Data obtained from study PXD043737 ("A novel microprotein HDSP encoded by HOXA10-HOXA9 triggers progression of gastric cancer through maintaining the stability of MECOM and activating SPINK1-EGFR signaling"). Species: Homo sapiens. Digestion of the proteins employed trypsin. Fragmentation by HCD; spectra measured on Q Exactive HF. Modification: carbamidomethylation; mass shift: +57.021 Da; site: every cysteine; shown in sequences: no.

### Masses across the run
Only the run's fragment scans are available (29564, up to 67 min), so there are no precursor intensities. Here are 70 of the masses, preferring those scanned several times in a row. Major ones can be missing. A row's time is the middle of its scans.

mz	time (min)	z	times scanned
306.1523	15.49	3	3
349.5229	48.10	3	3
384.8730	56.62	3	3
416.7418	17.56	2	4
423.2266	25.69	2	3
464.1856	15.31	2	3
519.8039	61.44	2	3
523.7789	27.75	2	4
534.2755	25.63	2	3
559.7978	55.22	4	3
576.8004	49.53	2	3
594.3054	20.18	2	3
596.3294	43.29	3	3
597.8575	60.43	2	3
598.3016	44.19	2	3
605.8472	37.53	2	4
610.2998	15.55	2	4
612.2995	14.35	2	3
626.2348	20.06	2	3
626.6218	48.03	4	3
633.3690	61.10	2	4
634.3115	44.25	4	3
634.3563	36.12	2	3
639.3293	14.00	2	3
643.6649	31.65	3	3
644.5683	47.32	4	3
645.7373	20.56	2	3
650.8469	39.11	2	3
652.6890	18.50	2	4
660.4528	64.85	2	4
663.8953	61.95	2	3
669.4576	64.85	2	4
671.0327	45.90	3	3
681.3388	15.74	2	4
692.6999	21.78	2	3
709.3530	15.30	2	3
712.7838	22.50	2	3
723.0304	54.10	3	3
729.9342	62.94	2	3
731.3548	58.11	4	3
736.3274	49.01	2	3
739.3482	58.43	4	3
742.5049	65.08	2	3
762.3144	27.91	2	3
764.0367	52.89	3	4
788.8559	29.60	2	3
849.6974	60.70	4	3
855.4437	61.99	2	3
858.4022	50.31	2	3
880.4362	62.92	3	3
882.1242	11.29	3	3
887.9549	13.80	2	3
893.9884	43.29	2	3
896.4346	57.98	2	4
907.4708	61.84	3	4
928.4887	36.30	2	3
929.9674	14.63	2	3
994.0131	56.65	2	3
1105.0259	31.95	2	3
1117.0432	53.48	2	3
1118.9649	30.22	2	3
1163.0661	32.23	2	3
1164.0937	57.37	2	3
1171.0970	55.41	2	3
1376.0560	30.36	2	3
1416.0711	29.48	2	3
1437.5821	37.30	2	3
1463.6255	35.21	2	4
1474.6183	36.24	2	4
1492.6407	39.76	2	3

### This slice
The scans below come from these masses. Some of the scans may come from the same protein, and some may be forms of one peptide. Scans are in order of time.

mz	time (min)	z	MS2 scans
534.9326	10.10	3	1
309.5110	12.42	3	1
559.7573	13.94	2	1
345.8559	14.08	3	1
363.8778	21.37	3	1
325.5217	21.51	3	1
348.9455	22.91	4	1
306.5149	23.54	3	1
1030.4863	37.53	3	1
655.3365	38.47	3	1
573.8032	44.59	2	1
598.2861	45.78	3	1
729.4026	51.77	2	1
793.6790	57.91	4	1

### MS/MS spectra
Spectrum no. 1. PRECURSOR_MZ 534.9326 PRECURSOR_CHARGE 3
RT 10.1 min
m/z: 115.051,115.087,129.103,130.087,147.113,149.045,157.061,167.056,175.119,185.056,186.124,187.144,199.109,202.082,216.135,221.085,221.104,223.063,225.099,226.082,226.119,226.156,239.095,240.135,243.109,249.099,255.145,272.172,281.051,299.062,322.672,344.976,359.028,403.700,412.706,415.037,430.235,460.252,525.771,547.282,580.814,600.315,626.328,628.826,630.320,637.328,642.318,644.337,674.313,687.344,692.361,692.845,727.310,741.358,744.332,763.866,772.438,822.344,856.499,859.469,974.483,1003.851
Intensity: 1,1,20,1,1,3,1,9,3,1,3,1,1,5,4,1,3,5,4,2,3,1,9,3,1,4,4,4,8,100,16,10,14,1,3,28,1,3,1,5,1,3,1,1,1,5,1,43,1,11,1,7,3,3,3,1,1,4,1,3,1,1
Fragment ions:
y1	175.119
b2-NH3	185.056
b2	202.082
y2-NH3	255.145
y2	272.172
y6^2+	322.672
y8^2+	430.235
y4	460.252
y5	547.282
y6-H2O	626.328
y12^2+	637.328
y6	644.337
y13-NH3^2+	692.845
b7	744.332
y7	772.438
y8	859.469
y9	974.483
Leading candidate: SNQNGKDSKPSSTPR 0.99
From: Nucleophosmin (NPM1, P06748)

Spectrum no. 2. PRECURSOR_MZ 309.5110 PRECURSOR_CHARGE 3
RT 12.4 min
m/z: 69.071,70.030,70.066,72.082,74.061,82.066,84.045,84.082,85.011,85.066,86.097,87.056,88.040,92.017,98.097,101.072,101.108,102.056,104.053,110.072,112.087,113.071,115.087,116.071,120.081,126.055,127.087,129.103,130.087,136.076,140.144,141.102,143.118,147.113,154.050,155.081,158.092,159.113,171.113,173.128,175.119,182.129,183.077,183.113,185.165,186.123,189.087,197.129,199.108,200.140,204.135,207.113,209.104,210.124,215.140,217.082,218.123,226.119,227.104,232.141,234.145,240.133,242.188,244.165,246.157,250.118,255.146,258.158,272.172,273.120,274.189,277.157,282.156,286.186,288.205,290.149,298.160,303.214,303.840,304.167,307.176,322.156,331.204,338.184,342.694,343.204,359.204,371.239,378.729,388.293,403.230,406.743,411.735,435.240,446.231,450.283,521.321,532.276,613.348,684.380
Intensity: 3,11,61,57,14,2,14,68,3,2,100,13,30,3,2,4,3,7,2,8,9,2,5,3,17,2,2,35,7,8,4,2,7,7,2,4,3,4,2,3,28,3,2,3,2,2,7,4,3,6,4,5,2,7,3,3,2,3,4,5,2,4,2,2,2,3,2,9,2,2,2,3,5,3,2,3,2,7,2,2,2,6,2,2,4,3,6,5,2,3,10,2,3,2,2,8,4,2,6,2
Fragment ions:
Imm-K-NH3	84.082
a1	87.056
Imm-K	101.108
Imm-R-NH3	112.087
b2-H2O^2+	113.071
Imm-F	120.081
Imm-Y	136.076
y1-NH3	158.092
y1	175.119
b2-NH3	226.119
a3	286.186
y2	303.214
prec-NH3^3+	303.840
y4^2+	307.176
y5^2+	342.694
y6^2+	406.743
y3	450.283
y4	613.348
y5	684.380
Leading candidate: NKAYFKR 0.90
From: Large ribosomal subunit protein uL18 (RPL5, P46777)

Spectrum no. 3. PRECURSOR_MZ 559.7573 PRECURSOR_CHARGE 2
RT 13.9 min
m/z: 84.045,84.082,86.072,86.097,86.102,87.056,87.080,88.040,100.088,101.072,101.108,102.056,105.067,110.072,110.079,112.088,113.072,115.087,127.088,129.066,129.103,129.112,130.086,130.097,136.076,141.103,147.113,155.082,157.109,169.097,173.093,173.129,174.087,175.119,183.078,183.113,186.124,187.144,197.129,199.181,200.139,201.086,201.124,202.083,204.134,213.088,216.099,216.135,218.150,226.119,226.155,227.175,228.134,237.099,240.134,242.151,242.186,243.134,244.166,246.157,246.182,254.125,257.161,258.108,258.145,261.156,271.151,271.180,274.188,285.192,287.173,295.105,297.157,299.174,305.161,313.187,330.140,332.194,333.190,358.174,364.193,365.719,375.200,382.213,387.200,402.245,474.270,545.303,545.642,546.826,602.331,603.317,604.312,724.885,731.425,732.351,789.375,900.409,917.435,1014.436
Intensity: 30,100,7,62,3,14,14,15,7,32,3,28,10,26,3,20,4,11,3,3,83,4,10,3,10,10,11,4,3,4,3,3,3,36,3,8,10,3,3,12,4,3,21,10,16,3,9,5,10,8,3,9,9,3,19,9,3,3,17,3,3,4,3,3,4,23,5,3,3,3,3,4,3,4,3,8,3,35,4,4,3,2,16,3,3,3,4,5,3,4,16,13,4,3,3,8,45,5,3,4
Fragment ions: none made
Leading candidate: no confident match

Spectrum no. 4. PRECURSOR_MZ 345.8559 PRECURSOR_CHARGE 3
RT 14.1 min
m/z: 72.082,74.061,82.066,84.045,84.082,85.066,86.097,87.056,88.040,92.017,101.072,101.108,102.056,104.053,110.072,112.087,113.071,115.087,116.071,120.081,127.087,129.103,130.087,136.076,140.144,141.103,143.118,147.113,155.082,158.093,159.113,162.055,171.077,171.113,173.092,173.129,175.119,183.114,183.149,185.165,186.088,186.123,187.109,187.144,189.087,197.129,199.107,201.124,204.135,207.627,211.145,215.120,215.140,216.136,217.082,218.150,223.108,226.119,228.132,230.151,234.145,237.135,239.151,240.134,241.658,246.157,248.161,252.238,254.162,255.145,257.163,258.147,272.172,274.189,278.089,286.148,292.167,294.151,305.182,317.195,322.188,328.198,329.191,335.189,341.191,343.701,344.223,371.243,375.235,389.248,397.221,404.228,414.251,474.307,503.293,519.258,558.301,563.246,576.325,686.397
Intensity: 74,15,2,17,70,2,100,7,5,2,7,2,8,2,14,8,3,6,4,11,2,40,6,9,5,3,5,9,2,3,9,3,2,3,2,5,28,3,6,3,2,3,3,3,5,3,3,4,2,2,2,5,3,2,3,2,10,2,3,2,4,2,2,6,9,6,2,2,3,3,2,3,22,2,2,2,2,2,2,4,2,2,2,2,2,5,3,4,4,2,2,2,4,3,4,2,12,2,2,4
Fragment ions:
Imm-V	72.082
Imm-K-NH3	84.082
Imm-K	101.108
Imm-R-NH3	112.087
Imm-Y	136.076
y1-NH3	158.093
a2	159.113
y1	175.119
b2	187.109
y4^2+	207.627
internal PAA	240.134
y2	246.157
y3	317.195
y7-NH3^2+	335.189
y7^2+	343.701
y4-NH3	397.221
y4	414.251
y6	558.301
y7	686.397
Leading candidate: VSYKGSPAAR 0.99
From: SWI/SNF-related matrix-associated actin-dependent regulator of chromatin subfamily A member 4 (SMARCA4, P51532)

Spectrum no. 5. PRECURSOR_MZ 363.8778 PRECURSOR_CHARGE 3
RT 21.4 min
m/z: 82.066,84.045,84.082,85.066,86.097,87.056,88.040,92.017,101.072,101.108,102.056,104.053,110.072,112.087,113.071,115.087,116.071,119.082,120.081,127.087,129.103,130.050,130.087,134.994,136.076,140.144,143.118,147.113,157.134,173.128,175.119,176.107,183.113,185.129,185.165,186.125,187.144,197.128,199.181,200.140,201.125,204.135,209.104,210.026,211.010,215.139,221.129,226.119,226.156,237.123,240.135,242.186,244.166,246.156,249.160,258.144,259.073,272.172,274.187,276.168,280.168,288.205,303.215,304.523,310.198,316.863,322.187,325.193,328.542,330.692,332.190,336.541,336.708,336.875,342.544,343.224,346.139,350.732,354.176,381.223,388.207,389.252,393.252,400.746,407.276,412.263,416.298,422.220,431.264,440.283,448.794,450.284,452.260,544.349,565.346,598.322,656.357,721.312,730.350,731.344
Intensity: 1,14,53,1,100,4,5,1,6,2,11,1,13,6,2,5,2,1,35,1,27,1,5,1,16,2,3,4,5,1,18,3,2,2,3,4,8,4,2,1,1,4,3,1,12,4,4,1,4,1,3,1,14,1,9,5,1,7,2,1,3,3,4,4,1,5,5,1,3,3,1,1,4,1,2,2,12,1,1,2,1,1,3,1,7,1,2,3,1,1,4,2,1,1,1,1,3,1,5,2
Fragment ions:
Imm-Q-NH3	84.045
Imm-K-NH3	84.082
Imm-L/I	86.097
Imm-Q	101.072
Imm-K	101.108
a1	102.056
Imm-M	104.053
Imm-R-NH3	112.087
b1	130.050
y1	175.119
b2-H2O	259.073
y2	303.215
prec-CH4SO^3+	342.544
y5^2+	350.732
y6^2+	407.276
Leading candidate: (ac)-SM(ox)LRLQKR 0.99
From: Large ribosomal subunit protein eL19 (RPL19, P84098)

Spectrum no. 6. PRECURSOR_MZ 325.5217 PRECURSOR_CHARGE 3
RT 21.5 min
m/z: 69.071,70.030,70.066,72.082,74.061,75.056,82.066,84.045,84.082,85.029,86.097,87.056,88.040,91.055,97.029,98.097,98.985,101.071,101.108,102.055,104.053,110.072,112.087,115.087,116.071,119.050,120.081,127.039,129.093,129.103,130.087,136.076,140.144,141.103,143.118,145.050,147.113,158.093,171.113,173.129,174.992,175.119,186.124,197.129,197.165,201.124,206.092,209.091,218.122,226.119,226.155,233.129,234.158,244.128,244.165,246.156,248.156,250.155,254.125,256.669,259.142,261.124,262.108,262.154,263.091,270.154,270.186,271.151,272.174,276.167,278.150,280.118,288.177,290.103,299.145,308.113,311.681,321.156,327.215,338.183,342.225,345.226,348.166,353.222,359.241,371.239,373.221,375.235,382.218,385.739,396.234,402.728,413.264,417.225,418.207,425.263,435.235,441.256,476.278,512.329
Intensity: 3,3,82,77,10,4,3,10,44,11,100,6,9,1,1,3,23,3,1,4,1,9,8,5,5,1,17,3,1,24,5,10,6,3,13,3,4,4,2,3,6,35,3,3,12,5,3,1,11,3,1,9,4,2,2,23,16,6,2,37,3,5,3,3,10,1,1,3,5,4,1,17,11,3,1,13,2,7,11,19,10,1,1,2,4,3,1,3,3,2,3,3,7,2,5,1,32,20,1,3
Fragment ions:
Imm-P	70.066
Imm-V	72.082
Imm-L/I	86.097
Imm-N	87.056
Imm-R-NH3	112.087
Imm-Y	136.076
a2	143.118
y1-NH3	158.093
b2	171.113
y1	175.119
internal VP	197.129
y3^2+	218.122
internal PY-CO	233.129
y4-NH3^2+	259.142
internal PY	261.124
b5-NH3^2+	262.154
internal RN	271.151
y2-NH3	321.156
b3	327.215
y2	338.183
y6^2+	402.728
a4	413.264
y3-H2O	417.225
y3-NH3	418.207
y3	435.235
b4	441.256
Leading candidate: GIRNVPYR 0.98
From: Large ribosomal subunit protein eL31 (RPL31, P62899)

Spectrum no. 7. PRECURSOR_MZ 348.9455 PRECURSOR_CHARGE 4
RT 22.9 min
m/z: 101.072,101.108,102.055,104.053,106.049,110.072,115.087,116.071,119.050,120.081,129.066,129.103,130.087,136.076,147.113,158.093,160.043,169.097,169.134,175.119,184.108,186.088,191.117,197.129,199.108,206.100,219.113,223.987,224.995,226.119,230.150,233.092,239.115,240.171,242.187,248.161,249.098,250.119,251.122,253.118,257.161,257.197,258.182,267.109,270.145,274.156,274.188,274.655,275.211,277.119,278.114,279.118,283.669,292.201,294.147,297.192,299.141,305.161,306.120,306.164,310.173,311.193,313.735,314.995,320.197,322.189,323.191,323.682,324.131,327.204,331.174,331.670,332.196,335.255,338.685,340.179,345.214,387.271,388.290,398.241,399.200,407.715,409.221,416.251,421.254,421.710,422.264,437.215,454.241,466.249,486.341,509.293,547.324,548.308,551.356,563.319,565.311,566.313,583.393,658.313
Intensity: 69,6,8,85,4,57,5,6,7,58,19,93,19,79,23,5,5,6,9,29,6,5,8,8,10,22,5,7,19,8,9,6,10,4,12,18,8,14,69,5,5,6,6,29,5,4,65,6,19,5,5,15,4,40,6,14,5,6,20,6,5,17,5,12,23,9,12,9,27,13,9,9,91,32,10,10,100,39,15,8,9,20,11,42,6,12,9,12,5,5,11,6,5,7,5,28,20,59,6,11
Fragment ions:
Imm-K	101.108
Imm-E	102.055
Imm-H	110.072
y1-H2O	129.103
y1-NH3	130.087
Imm-Y	136.076
y1	147.113
b4^2+	219.113
a2	239.115
b2-H2O	249.098
y2-H2O	257.197
y2-NH3	258.182
b2	267.109
b5-H2O^2+	274.156
y2	275.211
b3-H2O	306.120
b3	324.131
b6-H2O^2+	331.174
b6-NH3^2+	331.670
b6^2+	340.179
y3	388.290
a4	409.221
b7^2+	421.710
b4	437.215
y4	551.356
b5	565.311
Leading candidate: HEGLKNYYLKK 0.99

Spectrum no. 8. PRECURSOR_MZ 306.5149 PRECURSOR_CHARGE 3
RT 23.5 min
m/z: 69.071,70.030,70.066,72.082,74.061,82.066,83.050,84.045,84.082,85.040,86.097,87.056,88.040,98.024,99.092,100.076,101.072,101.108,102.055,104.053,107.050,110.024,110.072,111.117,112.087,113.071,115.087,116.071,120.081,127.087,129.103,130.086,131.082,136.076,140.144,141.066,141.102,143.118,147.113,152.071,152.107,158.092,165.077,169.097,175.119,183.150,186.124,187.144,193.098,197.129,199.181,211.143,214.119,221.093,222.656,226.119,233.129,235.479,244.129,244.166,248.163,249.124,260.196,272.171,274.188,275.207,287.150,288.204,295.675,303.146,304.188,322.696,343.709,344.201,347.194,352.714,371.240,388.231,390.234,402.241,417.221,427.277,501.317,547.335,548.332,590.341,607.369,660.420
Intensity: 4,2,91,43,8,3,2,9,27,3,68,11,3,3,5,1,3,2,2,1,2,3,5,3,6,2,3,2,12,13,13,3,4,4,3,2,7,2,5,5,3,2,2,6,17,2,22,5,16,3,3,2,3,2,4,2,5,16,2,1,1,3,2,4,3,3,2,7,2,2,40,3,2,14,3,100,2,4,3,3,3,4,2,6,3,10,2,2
Fragment ions:
Imm-P	70.066
Imm-V	72.082
Imm-L/I	86.097
a1	87.056
Imm-R-NH3	112.087
Imm-Y	136.076
y1-NH3	158.092
y1	175.119
a2	186.124
internal VP	197.129
b2	214.119
y3^2+	222.656
y5^3+	235.479
y2	288.204
y4-NH3^2+	295.675
y4^2+	304.188
y5-NH3^2+	344.201
y5^2+	352.714
y3-NH3	427.277
y4-NH3	590.341
y4	607.369
Leading candidate: NVPYRIR 0.99
From: Large ribosomal subunit protein eL31 (RPL31, P62899)

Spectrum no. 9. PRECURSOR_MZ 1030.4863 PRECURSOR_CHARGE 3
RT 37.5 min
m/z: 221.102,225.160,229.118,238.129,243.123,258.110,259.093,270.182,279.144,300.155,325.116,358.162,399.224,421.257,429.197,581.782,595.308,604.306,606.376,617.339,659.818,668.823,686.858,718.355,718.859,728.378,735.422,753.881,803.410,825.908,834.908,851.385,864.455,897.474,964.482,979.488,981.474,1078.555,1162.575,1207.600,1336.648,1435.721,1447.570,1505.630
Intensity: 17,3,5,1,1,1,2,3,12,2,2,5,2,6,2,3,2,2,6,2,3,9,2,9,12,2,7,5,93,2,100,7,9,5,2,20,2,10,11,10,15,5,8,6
Fragment ions: none made
Leading candidate: no peptide assigned

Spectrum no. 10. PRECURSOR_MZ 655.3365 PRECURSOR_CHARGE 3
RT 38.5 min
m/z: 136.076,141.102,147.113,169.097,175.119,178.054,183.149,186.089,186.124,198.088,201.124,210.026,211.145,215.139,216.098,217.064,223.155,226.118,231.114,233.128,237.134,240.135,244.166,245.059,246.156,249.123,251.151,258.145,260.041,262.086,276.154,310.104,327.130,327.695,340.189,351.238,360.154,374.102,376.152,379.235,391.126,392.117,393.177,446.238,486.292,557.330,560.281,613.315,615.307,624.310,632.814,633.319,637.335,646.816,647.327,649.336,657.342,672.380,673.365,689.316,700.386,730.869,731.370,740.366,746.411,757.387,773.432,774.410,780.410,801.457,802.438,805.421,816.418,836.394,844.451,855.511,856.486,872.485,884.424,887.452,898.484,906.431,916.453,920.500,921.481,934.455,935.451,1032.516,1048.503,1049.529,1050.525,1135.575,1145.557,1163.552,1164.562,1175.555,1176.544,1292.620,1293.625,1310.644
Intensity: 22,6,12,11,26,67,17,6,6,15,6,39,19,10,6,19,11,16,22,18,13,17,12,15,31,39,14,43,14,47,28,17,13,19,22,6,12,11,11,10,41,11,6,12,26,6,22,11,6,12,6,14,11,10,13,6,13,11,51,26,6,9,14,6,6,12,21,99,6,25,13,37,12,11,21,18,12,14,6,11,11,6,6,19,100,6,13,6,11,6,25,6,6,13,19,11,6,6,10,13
Fragment ions:
y1	147.113
a2	249.123
y2-H2O	258.145
y2	276.154
y6^2+	327.695
y4	486.292
y5	557.330
b11-H2O^2+	646.816
prec-H2O^3+	649.336
y13^2+	700.386
b13-H2O^2+	730.869
b13-H2O^2+ iso1	731.370
y14^2+	780.410
y7	801.457
y15^2+	844.451
y8	872.485
b7-H2O	916.453
b7	934.455
a10	1135.575
b10-H2O	1145.557
b10	1163.552
b10 iso1	1164.562
b11-H2O	1292.620
b11-NH3	1293.625
b11	1310.644
Leading candidate: EFKCRVNSAAFPAPIEK 0.99

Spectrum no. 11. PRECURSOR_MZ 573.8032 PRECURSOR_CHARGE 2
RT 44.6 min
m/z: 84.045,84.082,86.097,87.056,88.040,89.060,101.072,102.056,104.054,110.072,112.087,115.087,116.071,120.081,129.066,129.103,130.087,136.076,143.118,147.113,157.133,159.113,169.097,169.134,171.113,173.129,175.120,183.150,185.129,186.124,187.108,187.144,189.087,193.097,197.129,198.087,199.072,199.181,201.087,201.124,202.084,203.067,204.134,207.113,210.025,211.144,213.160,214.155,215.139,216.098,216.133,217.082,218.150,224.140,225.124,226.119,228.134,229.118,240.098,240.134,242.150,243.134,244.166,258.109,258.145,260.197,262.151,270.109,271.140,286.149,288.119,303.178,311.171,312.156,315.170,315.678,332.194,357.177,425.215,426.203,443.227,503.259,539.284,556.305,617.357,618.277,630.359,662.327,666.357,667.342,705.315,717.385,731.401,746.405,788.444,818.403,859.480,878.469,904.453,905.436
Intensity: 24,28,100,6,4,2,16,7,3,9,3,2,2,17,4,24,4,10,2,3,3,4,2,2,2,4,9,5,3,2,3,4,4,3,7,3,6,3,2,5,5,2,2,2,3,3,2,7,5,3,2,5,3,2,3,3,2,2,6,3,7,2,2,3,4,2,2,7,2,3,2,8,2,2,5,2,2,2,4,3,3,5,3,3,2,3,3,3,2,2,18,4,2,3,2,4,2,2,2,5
Fragment ions:
Imm-E-H2O	84.045
Imm-K-NH3	84.082
Imm-L/I	86.097
Imm-N	87.056
a1	88.040
Imm-E	102.056
y1-H2O	129.103
y1-NH3	130.087
y1	147.113
a2	189.087
b2-H2O	199.072
y2-NH3	201.124
b2	217.082
y2	218.150
b3-H2O	270.109
b3	288.119
y3-NH3	315.170
y3	332.194
y6	617.357
y7	746.405
y8	859.480
Leading candidate: DTALETALNAK 0.99
From: SWI/SNF-related matrix-associated actin-dependent regulator of chromatin subfamily A member 4 (SMARCA4, P51532)

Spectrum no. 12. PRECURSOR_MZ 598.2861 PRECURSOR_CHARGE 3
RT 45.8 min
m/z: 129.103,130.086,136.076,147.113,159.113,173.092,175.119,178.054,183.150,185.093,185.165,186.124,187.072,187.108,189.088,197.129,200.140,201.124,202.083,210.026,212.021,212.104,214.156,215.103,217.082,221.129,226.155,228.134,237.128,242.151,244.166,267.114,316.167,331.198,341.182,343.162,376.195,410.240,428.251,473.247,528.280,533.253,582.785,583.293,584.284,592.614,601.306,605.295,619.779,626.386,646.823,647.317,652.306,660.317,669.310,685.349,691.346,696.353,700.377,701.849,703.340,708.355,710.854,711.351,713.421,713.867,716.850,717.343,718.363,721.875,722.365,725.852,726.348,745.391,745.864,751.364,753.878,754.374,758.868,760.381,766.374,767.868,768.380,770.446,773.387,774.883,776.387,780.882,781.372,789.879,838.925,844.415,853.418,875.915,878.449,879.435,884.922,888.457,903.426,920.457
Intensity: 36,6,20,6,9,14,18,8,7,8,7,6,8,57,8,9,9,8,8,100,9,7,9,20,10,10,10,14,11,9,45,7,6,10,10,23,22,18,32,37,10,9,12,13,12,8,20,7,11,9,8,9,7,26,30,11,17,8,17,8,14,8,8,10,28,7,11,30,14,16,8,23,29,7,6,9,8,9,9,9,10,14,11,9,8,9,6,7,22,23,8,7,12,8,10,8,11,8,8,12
Fragment ions:
y1-H2O	129.103
y1-NH3	130.086
y1	147.113
y4-H2O^2+	221.129
y2-H2O	226.155
y2	244.166
y3	331.198
y9^2+	473.247
prec-NH3^3+	592.614
y13^2+	660.317
y14-NH3^2+	708.355
y14^2+	716.850
y16-H2O^2+	844.415
y16^2+	853.418
y8	888.457
Leading candidate: SSWLSTEGGRDSAQSPK 0.90
From: Rab11 family-interacting protein 5 (RAB11FIP5, Q9BXF6)

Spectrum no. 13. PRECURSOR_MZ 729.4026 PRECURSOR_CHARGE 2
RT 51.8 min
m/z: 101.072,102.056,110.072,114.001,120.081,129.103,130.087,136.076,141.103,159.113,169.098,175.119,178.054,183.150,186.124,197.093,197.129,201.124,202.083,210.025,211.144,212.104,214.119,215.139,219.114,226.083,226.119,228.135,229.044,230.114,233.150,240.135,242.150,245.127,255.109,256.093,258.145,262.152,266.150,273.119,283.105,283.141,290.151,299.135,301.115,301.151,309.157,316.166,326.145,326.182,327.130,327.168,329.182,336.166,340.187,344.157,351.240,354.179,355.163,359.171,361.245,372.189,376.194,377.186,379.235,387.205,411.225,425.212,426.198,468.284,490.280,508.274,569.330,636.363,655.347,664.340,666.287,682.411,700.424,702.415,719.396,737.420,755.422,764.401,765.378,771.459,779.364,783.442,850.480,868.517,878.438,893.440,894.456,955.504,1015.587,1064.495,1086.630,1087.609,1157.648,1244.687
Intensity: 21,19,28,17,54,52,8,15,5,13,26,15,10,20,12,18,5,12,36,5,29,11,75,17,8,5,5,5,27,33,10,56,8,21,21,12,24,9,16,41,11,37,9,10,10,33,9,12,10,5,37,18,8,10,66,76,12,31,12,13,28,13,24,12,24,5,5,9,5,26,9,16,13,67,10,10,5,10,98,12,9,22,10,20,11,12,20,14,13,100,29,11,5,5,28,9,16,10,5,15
Fragment ions:
Imm-E	102.056
Imm-F	120.081
a2	186.124
b2-NH3	197.093
internal SAA-H2O	212.104
b2	214.119
y2-H2O	215.139
internal SAA	230.114
y2	233.150
internal NSA-H2O	255.109
internal PAP	266.150
internal NSA	273.119
b3-H2O	283.141
internal AAF	290.151
b3	301.151
internal AFP	316.166
internal PIE	340.187
internal NSAA	344.157
b4-H2O	354.179
b4-NH3	355.163
y3	361.245
b4	372.189
internal PAPI	379.235
internal AAFP	387.205
internal APIE	411.225
b5-H2O	425.212
b5-NH3	426.198
internal PIEK	468.284
y4	490.280
internal PAPIE	508.274
internal PIEKT	569.330
b13-NH3^2+	655.347
y6-H2O	682.411
y6	700.424
y7	771.459
y8	868.517
y9	1015.587
y10	1086.630
y11	1157.648
y12	1244.687
Leading candidate: VNSAAFPAPIEKTI 0.99

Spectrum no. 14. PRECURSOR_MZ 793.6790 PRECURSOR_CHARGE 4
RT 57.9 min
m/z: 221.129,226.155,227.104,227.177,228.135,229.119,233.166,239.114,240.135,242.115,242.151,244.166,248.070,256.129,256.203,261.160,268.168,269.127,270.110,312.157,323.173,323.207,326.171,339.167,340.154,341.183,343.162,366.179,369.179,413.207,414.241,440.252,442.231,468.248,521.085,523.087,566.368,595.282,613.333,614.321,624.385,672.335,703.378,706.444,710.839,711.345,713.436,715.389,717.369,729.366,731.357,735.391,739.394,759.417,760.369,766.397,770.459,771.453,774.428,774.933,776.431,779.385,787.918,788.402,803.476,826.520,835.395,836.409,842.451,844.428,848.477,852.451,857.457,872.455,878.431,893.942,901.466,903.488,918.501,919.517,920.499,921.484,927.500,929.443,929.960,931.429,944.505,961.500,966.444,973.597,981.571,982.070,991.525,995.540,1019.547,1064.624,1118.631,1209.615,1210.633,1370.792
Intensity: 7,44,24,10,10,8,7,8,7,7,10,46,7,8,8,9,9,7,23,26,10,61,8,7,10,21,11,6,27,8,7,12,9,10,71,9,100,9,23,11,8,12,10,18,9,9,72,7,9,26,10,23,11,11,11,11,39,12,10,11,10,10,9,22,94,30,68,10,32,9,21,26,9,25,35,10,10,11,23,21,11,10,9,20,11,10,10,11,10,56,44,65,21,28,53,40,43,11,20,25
Fragment ions:
y2-H2O	226.155
internal LGG	228.135
internal PGS	242.115
y2	244.166
internal PGN	269.127
internal PKP	323.207
internal PPGS	339.167
internal GPSV	341.183
internal PPGN	366.179
y5	566.368
y6	713.436
b16-NH3^2+	779.385
y7	826.520
b17^2+	844.428
y8	973.597
y19^2+	981.571
y19^2+ iso1	982.070
b12	1209.615
y13	1370.792
Leading candidate: IPKPSTPPGSSCPPGNILGGPSVFIFPPKPK isolated at M+1 0.55; IPKPSTPPGSSCPPGN(deam)ILGGPSVFIFPPKPK 0.20
Either deamidation, or the instrument picked a heavier isotope.

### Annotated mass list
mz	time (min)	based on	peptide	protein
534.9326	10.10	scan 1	SNQNGKDSKPSSTPR	NPM1
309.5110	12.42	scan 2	NKAYFKR	RPL5
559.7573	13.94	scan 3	unassigned	-
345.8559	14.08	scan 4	VSYKGSPAAR	SMARCA4
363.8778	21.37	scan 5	(ac)-SM(ox)LRLQKR	RPL19
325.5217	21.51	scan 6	GIRNVPYR	RPL31
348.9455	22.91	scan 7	HEGLKNYYLKK	-
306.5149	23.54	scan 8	NVPYRIR	RPL31
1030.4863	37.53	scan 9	unassigned	-
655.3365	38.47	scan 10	EFKCRVNSAAFPAPIEK	-
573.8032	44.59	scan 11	DTALETALNAK	SMARCA4
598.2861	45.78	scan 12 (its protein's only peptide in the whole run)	SSWLSTEGGRDSAQSPK	RAB11FIP5 (rests on one peptide)
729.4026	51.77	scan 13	VNSAAFPAPIEKTI	-
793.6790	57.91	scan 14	IPKPSTPPGSSCPPGNILGGPSVFIFPPKPK isolated at M+1 (uncertain)	-

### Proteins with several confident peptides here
- Scans 4 and 11: 2 peptides of SWI/SNF-related matrix-associated actin-dependent regulator of chromatin subfamily A member 4 (SMARCA4, P51532). These scans cover residues 427-437 and 832-841 of its 1647 residues.
- Scans 6 and 8: 2 peptides of Large ribosomal subunit protein eL31 (RPL31, P62899). These scans cover residues 76-85 of its 125 residues.